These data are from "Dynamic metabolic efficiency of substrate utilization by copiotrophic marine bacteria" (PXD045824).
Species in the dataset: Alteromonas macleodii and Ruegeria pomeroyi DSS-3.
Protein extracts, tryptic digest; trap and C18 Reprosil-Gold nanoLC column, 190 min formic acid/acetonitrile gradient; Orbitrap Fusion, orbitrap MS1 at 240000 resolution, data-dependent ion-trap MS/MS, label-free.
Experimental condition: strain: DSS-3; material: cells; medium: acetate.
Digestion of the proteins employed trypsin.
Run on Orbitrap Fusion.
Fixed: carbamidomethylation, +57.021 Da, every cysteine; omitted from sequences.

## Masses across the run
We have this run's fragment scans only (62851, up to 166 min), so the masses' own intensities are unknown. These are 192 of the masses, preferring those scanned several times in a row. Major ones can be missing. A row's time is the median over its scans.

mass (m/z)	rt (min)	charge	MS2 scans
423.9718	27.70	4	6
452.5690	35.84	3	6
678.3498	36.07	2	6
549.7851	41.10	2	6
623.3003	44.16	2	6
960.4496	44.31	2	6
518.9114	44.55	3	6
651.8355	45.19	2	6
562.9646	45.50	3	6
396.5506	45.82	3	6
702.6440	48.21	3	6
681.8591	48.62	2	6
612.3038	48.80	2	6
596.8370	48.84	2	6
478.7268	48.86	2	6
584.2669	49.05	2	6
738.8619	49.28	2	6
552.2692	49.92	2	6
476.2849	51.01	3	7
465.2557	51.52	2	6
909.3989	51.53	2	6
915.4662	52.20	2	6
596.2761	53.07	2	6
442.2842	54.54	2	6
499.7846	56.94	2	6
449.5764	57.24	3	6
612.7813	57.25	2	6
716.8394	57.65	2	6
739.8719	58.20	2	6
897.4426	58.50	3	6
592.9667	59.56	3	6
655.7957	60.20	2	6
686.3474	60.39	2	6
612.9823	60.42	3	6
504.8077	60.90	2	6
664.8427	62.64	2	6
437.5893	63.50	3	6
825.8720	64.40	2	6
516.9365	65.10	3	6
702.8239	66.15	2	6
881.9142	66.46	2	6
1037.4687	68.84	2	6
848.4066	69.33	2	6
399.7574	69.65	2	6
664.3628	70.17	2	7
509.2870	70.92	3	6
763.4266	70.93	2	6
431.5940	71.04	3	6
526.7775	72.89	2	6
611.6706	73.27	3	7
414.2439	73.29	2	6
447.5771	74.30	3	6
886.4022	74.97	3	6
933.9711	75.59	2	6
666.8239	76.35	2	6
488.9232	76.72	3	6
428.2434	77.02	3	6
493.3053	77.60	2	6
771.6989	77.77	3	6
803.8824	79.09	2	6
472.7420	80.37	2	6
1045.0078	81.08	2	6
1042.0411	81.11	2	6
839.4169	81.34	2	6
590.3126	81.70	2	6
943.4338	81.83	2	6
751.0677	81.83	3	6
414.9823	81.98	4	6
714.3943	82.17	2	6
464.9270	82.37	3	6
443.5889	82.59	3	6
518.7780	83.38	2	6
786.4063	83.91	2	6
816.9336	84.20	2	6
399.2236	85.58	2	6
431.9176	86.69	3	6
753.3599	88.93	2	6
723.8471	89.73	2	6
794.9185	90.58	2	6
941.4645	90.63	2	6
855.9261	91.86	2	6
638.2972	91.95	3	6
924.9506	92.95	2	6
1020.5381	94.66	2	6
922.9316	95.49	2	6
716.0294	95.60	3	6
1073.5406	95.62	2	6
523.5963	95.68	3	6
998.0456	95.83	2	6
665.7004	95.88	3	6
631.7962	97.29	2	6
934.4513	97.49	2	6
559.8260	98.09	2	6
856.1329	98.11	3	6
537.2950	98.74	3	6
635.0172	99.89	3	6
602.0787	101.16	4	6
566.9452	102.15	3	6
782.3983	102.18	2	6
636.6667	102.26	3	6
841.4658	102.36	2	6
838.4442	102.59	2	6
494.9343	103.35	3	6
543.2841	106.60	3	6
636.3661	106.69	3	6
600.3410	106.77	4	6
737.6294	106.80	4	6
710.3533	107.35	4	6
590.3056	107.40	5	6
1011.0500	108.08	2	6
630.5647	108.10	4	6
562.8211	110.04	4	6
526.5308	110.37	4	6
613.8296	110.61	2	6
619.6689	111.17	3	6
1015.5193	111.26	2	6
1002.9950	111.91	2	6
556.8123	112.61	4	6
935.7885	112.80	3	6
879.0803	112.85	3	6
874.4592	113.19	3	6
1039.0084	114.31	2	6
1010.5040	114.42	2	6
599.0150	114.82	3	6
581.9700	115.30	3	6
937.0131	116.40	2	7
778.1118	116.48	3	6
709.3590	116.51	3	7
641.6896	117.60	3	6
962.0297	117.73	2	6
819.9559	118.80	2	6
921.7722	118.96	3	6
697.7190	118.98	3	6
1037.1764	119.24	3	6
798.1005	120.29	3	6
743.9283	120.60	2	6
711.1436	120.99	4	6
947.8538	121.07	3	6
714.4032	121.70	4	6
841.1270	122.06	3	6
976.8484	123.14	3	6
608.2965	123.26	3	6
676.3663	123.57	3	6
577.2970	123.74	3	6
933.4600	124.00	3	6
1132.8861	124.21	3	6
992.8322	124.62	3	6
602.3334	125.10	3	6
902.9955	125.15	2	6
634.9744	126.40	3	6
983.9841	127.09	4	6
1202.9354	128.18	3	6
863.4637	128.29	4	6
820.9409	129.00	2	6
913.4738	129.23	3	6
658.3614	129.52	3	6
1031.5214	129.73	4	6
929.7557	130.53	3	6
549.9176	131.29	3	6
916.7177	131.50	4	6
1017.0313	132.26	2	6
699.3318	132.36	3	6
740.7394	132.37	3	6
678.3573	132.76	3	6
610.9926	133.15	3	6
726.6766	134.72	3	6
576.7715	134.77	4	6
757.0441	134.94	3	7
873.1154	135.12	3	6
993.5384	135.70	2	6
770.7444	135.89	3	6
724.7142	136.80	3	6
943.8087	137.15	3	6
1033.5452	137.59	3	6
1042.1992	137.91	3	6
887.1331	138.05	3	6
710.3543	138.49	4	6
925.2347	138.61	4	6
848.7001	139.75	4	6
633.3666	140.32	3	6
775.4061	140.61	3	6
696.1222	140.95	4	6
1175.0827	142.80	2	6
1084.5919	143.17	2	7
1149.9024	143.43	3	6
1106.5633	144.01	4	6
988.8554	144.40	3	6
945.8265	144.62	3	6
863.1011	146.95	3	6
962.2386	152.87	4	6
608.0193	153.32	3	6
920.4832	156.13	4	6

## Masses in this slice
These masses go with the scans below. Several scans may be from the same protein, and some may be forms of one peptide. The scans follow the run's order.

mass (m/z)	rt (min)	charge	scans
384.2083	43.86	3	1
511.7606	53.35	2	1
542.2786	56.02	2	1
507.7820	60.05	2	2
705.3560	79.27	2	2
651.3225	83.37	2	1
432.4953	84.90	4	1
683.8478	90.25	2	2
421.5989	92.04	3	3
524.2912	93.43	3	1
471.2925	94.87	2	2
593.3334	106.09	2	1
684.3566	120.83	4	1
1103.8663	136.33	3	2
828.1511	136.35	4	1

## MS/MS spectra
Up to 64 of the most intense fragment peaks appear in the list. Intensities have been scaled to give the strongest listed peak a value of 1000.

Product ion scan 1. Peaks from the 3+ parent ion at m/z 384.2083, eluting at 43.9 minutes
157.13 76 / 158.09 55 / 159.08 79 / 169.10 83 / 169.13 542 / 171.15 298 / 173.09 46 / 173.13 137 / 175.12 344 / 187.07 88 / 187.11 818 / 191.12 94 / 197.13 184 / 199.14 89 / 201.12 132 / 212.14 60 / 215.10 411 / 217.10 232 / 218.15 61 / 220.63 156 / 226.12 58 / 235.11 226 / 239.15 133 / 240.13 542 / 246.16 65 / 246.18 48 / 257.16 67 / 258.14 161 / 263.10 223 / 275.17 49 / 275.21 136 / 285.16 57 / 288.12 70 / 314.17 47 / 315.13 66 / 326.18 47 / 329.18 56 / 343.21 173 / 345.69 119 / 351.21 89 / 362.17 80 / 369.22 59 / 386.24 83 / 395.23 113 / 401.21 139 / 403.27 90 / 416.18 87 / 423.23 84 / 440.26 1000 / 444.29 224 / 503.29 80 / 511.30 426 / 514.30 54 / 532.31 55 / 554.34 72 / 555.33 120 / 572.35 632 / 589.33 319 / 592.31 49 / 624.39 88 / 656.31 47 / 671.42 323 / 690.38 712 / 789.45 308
Interpreted peaks: 690.38: y6, 589.33: y5, 789.45: y7, 235.11: a2, 263.10: b2, 258.14: y4-NH3 2+, 275.21: y2, 345.69: y6 2+, 395.23: y7 2+, 403.27: y3, 416.18: int. TGEQ, 386.24: y3-NH3, 362.17: b3, 288.12: int. TGE, 315.13: int. GEQ, 532.31: y4, 514.30: y4-H2O, 314.17: int. DVV
Best candidate: FDVVTGEQKK, confident

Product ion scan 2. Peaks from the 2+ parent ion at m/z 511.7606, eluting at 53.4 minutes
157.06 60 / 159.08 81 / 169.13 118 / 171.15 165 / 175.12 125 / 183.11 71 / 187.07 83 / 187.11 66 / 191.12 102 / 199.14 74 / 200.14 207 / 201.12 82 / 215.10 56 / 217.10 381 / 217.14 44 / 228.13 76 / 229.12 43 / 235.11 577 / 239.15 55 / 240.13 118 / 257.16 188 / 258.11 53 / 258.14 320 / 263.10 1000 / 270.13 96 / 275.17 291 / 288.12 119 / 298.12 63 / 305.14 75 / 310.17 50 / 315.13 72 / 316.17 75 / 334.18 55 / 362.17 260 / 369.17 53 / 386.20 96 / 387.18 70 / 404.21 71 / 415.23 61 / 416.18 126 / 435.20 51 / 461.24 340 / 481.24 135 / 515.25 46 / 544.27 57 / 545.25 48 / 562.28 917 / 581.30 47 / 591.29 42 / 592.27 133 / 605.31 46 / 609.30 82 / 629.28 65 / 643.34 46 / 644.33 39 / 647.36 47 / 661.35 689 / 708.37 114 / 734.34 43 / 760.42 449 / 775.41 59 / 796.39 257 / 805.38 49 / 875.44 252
Relative to scan 1, this peptide measures about 128.10 Da lighter. The peaks in common include that scan's b2 and b3. Moved by the same mass: scan 1's y3 to 275.17 (y2 here), y4 to 404.21 (y3 here), y7 to 661.35 (y6 here).
Interpreted peaks: 263.10: b2, 562.28: b5, 661.35: y6, 235.11: a2, 760.42: y7, 461.24: b4, 258.14: y2-NH3, 275.17: y2, 362.17: b3, 875.44: y8, 257.16: y2-H2O, 171.15: int. VV-CO, 416.18: int. TGEQ, 288.12: int. TGE, 386.20: y3-H2O, 187.07: int. GE, 201.12: int. VT, 159.08: int. TG, 199.14: int. VV, 315.13: int. GEQ, 183.11: int. VT-H2O, 404.21: y3, 387.18: y3-NH3, 187.11: int. DV-CO, 544.27: b5-H2O, 215.10: int. DV, 334.18: a3, 258.11: int. EQ, 545.25: y5-NH3, 643.34: y6-H2O, 644.33: y6-NH3
Best candidate: FDVVTGEQK, confident

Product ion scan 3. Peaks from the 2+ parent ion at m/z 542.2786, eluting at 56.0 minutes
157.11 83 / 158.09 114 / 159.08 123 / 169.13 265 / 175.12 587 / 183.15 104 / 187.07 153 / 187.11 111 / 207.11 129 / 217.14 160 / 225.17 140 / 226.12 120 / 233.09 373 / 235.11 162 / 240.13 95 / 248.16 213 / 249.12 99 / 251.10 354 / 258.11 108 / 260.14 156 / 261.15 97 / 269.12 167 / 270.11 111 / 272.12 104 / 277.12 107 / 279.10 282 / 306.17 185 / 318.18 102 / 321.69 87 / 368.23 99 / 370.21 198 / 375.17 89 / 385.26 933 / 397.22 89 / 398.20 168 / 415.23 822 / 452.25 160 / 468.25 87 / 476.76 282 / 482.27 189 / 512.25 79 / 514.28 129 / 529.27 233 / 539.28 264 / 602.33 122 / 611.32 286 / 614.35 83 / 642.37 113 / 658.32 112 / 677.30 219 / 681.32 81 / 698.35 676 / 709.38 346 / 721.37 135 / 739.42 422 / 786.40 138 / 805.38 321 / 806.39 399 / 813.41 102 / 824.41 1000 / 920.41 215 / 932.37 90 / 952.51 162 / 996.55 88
Interpreted peaks: 824.41: y8, 709.38: y7, 476.76: y9 2+, 539.28: y5, 920.41: b9-NH3, 248.16: y2, 952.51: y9, 452.25: y4, 260.14: b2, 318.18: y6-NH3 2+, 375.17: b3, 468.25: y9-NH3 2+
Best candidate: MKDGLSGFTK, confident

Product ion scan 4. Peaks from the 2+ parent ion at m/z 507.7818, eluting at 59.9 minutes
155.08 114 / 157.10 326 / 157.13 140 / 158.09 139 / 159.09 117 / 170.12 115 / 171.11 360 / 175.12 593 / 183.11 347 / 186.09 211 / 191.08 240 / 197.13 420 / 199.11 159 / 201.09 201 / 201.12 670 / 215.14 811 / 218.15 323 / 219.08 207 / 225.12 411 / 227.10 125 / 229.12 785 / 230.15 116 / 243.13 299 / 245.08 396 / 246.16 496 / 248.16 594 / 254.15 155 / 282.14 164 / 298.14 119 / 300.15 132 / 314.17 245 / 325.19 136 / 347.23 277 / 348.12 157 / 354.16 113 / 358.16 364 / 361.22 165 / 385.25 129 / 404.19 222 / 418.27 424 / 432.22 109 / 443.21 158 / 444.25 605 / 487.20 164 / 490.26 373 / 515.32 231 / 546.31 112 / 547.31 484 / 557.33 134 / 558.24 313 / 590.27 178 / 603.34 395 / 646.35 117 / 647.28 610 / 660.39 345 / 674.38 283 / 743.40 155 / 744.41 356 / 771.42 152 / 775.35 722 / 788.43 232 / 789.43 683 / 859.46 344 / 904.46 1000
Interpreted peaks: 175.12: y1, 246.16: y2, 171.11: b2, 743.40: y7, 254.15: b3-H2O, 158.09: y1-NH3, 646.35: y6, 432.22: y4
Best candidate: GITPTIADAR, fairly confident
Likely also present: GVANALEVSR/2 at m/z 508.28, with 157.10: b2, 361.22: y3, 490.26: y4, 603.34: y5, 674.38: y6, 788.43: y7, 859.46: y8

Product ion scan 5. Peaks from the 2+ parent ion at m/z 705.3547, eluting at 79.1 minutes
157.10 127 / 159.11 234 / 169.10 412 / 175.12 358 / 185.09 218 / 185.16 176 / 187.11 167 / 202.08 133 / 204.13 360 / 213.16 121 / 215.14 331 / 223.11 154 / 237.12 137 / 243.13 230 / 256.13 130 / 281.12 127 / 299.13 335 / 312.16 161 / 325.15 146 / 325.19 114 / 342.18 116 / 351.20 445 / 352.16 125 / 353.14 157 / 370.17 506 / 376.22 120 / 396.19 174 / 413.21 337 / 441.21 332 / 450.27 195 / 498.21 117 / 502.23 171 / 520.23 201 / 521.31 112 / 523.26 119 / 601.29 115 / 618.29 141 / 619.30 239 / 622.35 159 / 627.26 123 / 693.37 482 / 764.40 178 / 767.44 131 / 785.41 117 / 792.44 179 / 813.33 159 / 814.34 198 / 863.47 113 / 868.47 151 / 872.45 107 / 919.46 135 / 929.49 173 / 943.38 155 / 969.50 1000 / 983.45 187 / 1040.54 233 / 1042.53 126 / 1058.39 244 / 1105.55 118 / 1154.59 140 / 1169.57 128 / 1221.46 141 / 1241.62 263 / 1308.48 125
Interpreted peaks: 969.50: y9, 370.17: b4, 351.20: y3, 169.10: b2, 204.13: y2, 413.21: a5, 299.13: int. PSN, 441.21: b5, 1241.62: y12, 619.30: int. PSYTAV, 1040.54: y10, 450.27: y4, 187.11: y2-NH3, 622.35: y6, 353.14: b4-NH3, 1154.59: y11, 256.13: b3, 281.12: int. PSN-H2O, 352.16: b4-H2O, 785.41: y7, 342.18: a4, 521.31: y5, 872.45: y8
Best candidate: APSNAPSYTAVFGK, confident

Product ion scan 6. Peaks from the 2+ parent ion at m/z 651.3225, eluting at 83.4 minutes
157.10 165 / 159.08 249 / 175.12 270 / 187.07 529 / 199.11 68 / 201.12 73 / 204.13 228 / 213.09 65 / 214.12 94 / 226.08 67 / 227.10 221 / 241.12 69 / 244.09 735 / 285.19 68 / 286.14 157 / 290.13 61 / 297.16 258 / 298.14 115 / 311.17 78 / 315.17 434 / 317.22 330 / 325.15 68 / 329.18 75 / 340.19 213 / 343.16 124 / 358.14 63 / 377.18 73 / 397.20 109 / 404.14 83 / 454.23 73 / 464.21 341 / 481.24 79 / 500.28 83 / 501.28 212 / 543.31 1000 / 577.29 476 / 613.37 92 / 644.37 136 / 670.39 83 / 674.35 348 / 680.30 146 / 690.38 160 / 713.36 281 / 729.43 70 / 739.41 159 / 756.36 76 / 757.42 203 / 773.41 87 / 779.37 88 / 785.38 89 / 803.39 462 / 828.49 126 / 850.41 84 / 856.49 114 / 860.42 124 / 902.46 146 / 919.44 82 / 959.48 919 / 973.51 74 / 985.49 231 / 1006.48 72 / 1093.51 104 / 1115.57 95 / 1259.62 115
Interpreted peaks: 543.31: y5, 959.48: y9, 244.09: b3, 187.07: b2, 803.39: y7, 315.17: a4, 674.35: y6, 317.22: y3, 159.08: a2, 204.13: y2, 227.10: int. PE, 340.19: int. PEL, 157.10: int. GV, 286.14: int. EGV, 902.46: y8, 343.16: b4, 397.20: int. PELG, 1115.57: y11, 214.12: int. GVG, 785.38: y7-H2O, 481.24: b6-H2O, 199.11: int. PE-CO, 325.15: b4-H2O, 226.08: b3-H2O, 358.14: int. EMP
Best candidate: GEGVGVEMPELGK, confident
Likely also present: TREILGSVSSNDILSSDR/3 at m/z 650.34, with 175.12: y1, 377.18: y3, 464.21: y4, 500.28: b4, 577.29: y5, 613.37: b5, 670.39: b6, 690.38: y6, 757.42: b7, 856.49: b8, 919.44: y8, 1006.48: y9, 1093.51: y10, 1259.62: b12

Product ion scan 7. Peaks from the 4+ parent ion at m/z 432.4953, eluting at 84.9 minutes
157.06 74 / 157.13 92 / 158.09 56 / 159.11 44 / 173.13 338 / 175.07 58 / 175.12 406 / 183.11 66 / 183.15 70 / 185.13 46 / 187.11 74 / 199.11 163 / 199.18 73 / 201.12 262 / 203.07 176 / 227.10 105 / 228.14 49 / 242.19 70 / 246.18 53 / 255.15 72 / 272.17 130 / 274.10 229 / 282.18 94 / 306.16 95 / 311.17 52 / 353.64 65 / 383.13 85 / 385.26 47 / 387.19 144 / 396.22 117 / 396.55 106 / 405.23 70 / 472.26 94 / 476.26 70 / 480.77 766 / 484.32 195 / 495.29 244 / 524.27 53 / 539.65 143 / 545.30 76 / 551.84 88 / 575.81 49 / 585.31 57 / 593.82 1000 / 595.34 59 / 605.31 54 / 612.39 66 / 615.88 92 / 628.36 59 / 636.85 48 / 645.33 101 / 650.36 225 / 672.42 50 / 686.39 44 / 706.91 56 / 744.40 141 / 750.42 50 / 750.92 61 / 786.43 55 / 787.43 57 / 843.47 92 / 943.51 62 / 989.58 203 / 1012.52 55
Interpreted peaks: 593.82: y10 2+, 480.77: y8 2+, 175.12: y1, 650.36: y11 2+, 472.26: y8-NH3 2+, 545.30: y9 2+, 943.51: y8-NH3, 750.92: y13 2+ isotope, 585.31: y10-NH3 2+, 158.09: y1-NH3, 706.91: y12 2+, 750.42: y13 2+, 575.81: b11-NH3 2+, 228.14: b3
Best candidate: GAVSLLPEPFREGAKR, fairly confident

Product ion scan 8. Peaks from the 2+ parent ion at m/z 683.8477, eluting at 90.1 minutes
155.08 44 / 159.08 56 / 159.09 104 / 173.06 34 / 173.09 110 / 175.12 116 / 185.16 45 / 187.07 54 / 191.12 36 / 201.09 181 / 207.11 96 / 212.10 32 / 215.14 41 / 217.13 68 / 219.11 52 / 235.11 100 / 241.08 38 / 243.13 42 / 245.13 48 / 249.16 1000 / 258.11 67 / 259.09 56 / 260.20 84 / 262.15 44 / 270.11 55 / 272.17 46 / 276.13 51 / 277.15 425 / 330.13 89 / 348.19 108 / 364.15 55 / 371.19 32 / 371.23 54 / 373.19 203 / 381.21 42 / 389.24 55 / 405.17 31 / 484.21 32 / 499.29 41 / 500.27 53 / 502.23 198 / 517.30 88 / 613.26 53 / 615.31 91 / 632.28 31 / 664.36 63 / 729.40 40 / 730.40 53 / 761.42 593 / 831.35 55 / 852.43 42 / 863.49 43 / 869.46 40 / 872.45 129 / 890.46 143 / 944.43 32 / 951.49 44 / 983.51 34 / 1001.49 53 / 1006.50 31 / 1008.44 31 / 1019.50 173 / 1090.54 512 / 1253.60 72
Interpreted peaks: 249.16: a2, 761.42: y6, 1090.54: y9, 277.15: b2, 373.19: int. PFQ, 502.23: int. EPFQ, 201.09: int. AE, 1019.50: y8, 890.46: y7, 872.45: y7-H2O, 173.09: int. AE-CO, 348.19: b3, 235.11: int. YA, 207.11: int. YA-CO, 615.31: int. PFQEL, 330.13: int. AEE, 517.30: y4, 260.20: y2, 1253.60: y10, 217.13: int. PF-CO, 258.11: int. QE, 664.36: y5, 259.09: int. EE, 364.15: int. YAE, 389.24: y3, 371.23: y3-H2O, 1001.49: y8-H2O, 500.27: y4-NH3, 276.13: int. FQ, 245.13: int. PF, 381.21: y6 2+, 243.13: int. EL, 215.14: int. EL-CO, 499.29: y4-H2O, 241.08: int. EE-H2O, 405.17: int. FQE
Best candidate: LYAEEPFQELK, confident

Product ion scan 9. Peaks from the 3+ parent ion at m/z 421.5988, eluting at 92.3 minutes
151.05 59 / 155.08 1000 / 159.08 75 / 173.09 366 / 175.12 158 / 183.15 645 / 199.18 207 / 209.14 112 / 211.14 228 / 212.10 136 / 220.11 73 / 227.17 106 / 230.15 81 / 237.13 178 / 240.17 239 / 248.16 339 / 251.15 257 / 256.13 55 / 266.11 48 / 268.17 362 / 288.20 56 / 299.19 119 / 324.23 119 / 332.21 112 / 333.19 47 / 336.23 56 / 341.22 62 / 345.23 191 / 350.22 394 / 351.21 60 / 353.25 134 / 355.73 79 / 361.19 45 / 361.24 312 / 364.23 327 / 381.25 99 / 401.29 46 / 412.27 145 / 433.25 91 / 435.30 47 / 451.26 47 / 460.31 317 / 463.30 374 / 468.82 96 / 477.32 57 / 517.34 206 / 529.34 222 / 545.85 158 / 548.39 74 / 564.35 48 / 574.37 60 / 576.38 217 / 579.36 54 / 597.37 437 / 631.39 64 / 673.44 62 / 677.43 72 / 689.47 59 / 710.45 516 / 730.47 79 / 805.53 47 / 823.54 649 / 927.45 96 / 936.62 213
Interpreted peaks: 155.08: b2-H2O, 823.54: y7, 183.15: int. PI-CO, 710.45: y6, 597.37: y5, 350.22: int. LHV, 463.30: int. LLHV, 173.09: b2, 268.17: int. GPI, 248.16: y2, 364.23: int. LLH, 460.31: y4, 361.24: y3, 251.15: int. LH, 211.14: int. PI, 936.62: y8, 199.18: int. IL-CO, 517.34: y9 2+, 345.23: y9 3+, 237.13: int. HV, 545.85: y10 2+, 412.27: y7 2+, 212.10: b3-H2O, 324.23: int. PIL, 299.19: y5 2+, 209.14: int. HV-CO, 227.17: int. IL, 381.25: int. GPIL, 468.82: y8 2+, 230.15: y2-H2O, 355.73: y6 2+, 159.08: int. TG, 673.44: int. PILLHV, 574.37: int. PILLH, 477.32: int. ILLH, 256.13: int. TGP, 579.36: y5-H2O, 451.26: int. HVLT, 805.53: y7-H2O
Best candidate: ATGPILLHVLTK, confident

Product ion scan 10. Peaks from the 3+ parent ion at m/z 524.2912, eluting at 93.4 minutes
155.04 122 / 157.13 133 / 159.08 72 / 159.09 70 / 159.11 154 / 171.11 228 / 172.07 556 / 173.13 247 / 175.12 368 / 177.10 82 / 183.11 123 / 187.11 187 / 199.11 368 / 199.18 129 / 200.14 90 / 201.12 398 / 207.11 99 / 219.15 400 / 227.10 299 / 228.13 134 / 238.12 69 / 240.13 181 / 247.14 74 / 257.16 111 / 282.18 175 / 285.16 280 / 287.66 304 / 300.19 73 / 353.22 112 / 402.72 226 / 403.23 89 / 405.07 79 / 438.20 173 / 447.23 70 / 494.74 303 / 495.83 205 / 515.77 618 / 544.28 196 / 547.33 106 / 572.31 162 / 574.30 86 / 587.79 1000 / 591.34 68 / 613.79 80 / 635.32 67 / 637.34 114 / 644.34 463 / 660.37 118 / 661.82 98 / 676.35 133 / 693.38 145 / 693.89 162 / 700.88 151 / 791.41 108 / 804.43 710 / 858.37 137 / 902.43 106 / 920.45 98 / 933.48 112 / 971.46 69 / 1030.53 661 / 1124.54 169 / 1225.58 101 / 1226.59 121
Against scan 7, this peptide measures about 156.10 Da lighter. The peaks in common include that scan's b3. Moved by the same mass, divided by the ion's charge: scan 7's y8 2+ to 402.72 (y7 2+ here), y10 2+ to 515.77 (y9 2+ here), y11 2+ to 572.31 (y10 2+ here).
Interpreted peaks: 804.43: y7, 1030.53: y9, 515.77: y9 2+, 201.12: y2-NH3, 402.72: y7 2+, 282.18: int. VSL-H2O, 572.31: y10 2+, 228.13: b3, 933.48: y8, 257.16: y3-H2O, 200.14: a3, 300.19: int. VSL
Best candidate: GAVSLLPEPFREGAK, fairly confident
Likely also present: VFPTGFEDEFRPK/3 at m/z 523.60, with 247.14: b2, 547.33: y4, 791.41: y6, 920.45: y7, 1124.54: y9, 1225.58: y10

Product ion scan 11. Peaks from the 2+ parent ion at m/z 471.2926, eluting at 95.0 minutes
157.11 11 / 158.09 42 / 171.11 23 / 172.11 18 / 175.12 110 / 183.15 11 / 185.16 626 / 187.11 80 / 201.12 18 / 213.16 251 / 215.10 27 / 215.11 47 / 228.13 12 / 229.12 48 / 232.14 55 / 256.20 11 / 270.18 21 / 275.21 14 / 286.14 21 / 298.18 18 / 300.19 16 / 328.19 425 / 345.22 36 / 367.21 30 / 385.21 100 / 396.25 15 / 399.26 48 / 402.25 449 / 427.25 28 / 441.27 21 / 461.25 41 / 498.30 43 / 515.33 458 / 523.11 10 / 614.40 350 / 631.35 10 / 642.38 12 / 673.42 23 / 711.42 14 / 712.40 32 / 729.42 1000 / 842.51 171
Interpreted peaks: 729.42: y7, 185.16: a2, 515.33: y5, 402.25: y4, 328.19: b3, 614.40: y6, 213.16: b2, 842.51: y8, 175.12: y1, 187.11: int. DV-CO, 232.14: y2, 399.26: a4, 229.12: int. LD, 215.11: y2-NH3, 498.30: y5-NH3, 158.09: y1-NH3, 345.22: y3, 712.40: y7-NH3, 427.25: b4, 215.10: int. DV, 171.11: int. LG, 270.18: int. VLG, 441.27: int. LDVL, 201.12: int. LD-CO, 300.19: a3, 711.42: y7-H2O, 228.13: int. GIG, 157.11: y1-H2O
Best candidate: VLDVLGIGR, confident

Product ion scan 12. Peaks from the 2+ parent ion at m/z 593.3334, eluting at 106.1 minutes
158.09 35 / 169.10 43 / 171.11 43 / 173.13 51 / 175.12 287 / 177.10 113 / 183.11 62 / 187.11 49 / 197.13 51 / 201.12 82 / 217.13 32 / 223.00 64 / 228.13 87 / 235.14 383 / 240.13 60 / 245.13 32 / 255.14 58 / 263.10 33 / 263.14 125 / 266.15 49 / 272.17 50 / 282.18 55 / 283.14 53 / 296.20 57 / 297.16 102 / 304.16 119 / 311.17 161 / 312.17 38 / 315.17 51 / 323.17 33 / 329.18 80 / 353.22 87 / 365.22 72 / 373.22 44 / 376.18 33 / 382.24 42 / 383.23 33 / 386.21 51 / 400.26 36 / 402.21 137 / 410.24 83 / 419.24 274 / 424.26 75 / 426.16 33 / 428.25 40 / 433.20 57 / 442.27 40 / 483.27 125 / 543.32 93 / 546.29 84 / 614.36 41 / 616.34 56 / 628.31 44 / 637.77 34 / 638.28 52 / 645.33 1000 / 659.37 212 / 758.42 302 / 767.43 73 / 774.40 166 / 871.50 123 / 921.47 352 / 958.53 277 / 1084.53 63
Relative to scan 10, the neutral mass is about 385.20 Da lighter. The peaks in common include scan 10's b3. Shifted by that mass, divided by the ion's charge: that scan's y7 to 419.24 (y3 here), y9 to 645.33 (y5 here), y9 2+ to 323.17 (y5 2+ here).
Interpreted peaks: 645.33: y5, 758.42: y6, 175.12: y1, 958.53: y8, 419.24: y3, 402.21: y3-NH3, 871.50: y7, 297.16: b4-H2O, 228.13: b3, 410.24: b5-H2O, 201.12: int. SL, 767.43: b8, 183.11: int. SL-H2O, 315.17: b4, 173.13: int. SL-CO, 187.11: int. VS, 628.31: y5-NH3, 169.10: int. VS-H2O, 171.11: int. AV, 428.25: b5, 400.26: a5, 158.09: y1-NH3, 323.17: y5 2+, 217.13: int. PF-CO, 245.13: int. PF
Best candidate: GAVSLLPEPFR, confident
Likely also present: VYFDLLEER/2 at m/z 592.30, with 263.14: b2, 304.16: y2, 433.20: y3, 546.29: y4, 659.37: y5, 774.40: y6, 921.47: y7, 1084.53: y8

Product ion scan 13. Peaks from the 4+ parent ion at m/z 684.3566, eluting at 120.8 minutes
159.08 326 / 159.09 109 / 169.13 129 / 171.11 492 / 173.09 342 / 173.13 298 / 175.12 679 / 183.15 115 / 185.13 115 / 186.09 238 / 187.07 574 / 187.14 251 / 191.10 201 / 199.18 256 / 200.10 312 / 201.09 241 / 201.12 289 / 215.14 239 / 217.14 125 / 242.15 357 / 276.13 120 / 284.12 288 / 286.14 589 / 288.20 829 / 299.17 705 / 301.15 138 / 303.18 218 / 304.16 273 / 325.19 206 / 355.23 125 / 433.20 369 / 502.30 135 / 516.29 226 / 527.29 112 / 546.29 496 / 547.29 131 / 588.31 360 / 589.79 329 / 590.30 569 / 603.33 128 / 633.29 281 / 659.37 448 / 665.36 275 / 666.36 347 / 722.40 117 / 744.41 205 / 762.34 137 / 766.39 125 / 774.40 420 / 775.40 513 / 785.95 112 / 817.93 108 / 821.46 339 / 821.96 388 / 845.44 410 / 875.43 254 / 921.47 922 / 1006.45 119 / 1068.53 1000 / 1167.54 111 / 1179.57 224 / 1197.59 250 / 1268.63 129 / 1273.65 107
Interpreted peaks: 175.12: y1, 286.14: b3, 187.07: b2, 821.46: y7, 159.08: a2, 516.29: y9 2+, 722.40: y6, 1273.65: y22 2+
Best candidate: DAVTKAMQNPRQVDM(ox)PLVEAYLAR via the M+2 peak, doubtful; alternatively DAVTKAM(ox)QNPRQVDMPLVEAYLAR via the M+2 peak, doubtful

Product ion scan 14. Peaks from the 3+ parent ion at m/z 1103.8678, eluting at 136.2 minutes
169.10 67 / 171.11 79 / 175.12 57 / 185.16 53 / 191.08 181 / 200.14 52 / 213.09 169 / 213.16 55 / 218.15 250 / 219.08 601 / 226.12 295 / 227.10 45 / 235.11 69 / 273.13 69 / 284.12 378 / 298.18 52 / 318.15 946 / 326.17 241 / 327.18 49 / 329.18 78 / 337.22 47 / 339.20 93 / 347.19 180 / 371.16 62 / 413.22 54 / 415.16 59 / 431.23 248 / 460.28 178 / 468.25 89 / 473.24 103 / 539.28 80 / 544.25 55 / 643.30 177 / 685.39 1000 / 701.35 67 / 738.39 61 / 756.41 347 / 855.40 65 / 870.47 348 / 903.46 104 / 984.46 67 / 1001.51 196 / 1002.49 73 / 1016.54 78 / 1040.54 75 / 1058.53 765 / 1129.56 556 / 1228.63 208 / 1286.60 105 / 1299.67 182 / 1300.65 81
Interpreted peaks: 685.39: y6, 318.15: b3, 1058.53: y10, 219.08: b2, 1129.56: y11, 284.12: int. PAD, 870.47: y8, 756.41: b7, 226.12: int. PQ, 218.15: y2, 431.23: b4, 326.17: int. LPD, 1228.63: y12, 1001.51: y9, 1299.67: y13, 191.08: a2, 347.19: y3, 460.28: y4, 643.30: b6, 213.09: int. PD, 903.46: b8, 473.24: int. PDIF, 339.20: int. PQI, 468.25: int. PQIE, 539.28: int. PQIEA, 171.11: int. AV, 1016.54: b9, 329.18: y3-H2O, 235.11: int. YA, 701.35: int. PDIFID, 169.10: int. PA, 371.16: int. SPAD, 738.39: b7-H2O, 415.16: int. PADM, 213.16: int. VL, 413.22: b4-H2O, 185.16: int. VL-CO, 200.14: y2-H2O
Best candidate: SMVLPDIFIDQSSPADMYAVAGMNAPQIEAK, confident

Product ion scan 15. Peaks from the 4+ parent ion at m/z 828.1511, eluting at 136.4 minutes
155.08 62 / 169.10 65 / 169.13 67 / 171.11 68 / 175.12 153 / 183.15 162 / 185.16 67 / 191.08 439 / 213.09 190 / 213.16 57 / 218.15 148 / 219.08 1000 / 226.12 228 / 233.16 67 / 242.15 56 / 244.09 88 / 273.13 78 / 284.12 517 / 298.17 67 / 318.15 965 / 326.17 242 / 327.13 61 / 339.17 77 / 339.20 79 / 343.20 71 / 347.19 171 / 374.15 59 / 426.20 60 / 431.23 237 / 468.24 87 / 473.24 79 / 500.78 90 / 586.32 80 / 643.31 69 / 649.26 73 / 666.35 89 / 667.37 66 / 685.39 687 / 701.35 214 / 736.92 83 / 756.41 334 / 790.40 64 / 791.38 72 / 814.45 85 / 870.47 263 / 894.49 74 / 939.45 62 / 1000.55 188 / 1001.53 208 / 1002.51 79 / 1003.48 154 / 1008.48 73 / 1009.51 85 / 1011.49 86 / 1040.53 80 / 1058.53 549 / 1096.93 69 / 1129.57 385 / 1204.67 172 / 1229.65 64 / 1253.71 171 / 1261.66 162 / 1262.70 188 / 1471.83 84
The same neutral mass as scan 14, in a different charge state and at about the same time. The peaks in common include that scan's b4, b6, y2, y3, y6, y8, y10 and y11.
Interpreted peaks: 219.08: b2, 318.15: b3, 685.39: y6, 1058.53: y10, 284.12: int. PAD, 191.08: a2, 1129.57: y11, 870.47: y8, 326.17: int. LPD, 431.23: b4, 226.12: int. PQ, 701.35: int. PDIFID, 213.09: int. PD, 347.19: y3, 218.15: y2, 244.09: int. DQ, 468.24: int. PQIE, 586.32: int. PDIFI, 339.20: int. PQI, 473.24: int. PDIF, 649.26: int. PADMYA, 343.20: y6 2+, 643.31: b6, 171.11: int. AV, 185.16: int. VL-CO, 169.10: int. PA, 374.15: int. AGMN, 213.16: int. VL, 242.15: int. QI
Best candidate: SMVLPDIFIDQSSPADMYAVAGMNAPQIEAK, fairly confident
Likely also present: AHAPGTVTLCPLGPLTNIATAFTR/3 at m/z 827.11, with 175.12: y1, 666.35: y6, 1008.48: b10, 1204.67: y11, 1471.83: y14

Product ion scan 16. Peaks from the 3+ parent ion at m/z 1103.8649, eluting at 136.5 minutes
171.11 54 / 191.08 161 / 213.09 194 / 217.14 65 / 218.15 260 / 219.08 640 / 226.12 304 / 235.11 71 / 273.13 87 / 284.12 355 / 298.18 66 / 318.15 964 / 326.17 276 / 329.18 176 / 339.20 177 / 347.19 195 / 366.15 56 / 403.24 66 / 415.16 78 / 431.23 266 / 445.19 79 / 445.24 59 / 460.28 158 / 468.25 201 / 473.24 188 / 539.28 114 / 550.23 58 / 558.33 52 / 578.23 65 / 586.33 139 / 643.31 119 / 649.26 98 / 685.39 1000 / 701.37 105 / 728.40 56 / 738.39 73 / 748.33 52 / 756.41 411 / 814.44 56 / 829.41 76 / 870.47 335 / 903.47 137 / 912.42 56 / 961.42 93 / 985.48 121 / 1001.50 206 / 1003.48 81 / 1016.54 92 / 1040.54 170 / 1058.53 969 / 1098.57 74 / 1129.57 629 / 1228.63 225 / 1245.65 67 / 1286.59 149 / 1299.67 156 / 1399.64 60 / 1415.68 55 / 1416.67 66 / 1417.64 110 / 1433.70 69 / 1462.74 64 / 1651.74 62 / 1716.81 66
The same neutral mass as scan 15, at another charge and at about the same time. Shared peaks include that scan's b4, b6, y2, y3, y6, y8, y10 and y11.
Interpreted peaks: 685.39: y6, 1058.53: y10, 318.15: b3, 219.08: b2, 1129.57: y11, 284.12: int. PAD, 870.47: y8, 226.12: int. PQ, 326.17: int. LPD, 431.23: b4, 218.15: y2, 1228.63: y12, 1001.50: y9, 468.25: int. PQIE, 347.19: y3, 213.09: int. PD, 473.24: int. PDIF, 339.20: int. PQI, 329.18: y3-H2O, 191.08: a2, 460.28: y4, 1299.67: y13, 586.33: int. PDIFI, 903.47: b8, 643.31: b6, 539.28: int. PQIEA, 649.26: int. PADMYA, 1016.54: b9, 415.16: int. PADM, 738.39: b7-H2O, 235.11: int. YA, 1433.70: b13, 1716.81: b16, 403.24: a4, 1416.67: b13-NH3, 578.23: int. PADMY, 1462.74: y14, 366.15: int. MYA, 1415.68: b13-H2O, 171.11: int. AV
Best candidate: SMVLPDIFIDQSSPADMYAVAGMNAPQIEAK, confident

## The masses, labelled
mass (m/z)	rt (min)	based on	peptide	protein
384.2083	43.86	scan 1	FDVVTGEQKK	dxs
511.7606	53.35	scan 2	FDVVTGEQK	dxs
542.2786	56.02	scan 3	MKDGLSGFTK	dxs
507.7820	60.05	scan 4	GITPTIADAR	dxs
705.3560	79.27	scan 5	APSNAPSYTAVFGK	dxs
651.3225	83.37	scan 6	GEGVGVEMPELGK	dxs
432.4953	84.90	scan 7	GAVSLLPEPFREGAKR	dxs
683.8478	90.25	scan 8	LYAEEPFQELK	dxs
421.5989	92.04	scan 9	ATGPILLHVLTK	dxs
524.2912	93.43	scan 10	GAVSLLPEPFREGAK	dxs
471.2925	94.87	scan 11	VLDVLGIGR	dxs
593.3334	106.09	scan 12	GAVSLLPEPFR	dxs
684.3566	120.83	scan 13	DAVTKAMQNPRQVDM(ox)PLVEAYLAR via the M+2 peak (only a guess)	topA, if the peptide is right
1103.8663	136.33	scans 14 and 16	SMVLPDIFIDQSSPADMYAVAGMNAPQIEAK	dxs
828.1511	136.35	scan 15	SMVLPDIFIDQSSPADMYAVAGMNAPQIEAK	dxs

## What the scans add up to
- Scans 1, 2, 3, 4, 5, 6, 7, 8, 9, 10, 11, 12, 14, 15 and 16: 13 peptides of 1-deoxy-D-xylulose-5-phosphate synthase (dxs, Q5LX42). These scans cover residues 99-108, 202-212, 217-232, 277-288, 309-332, 484-496, 535-544 and 597-636 of its 642 residues.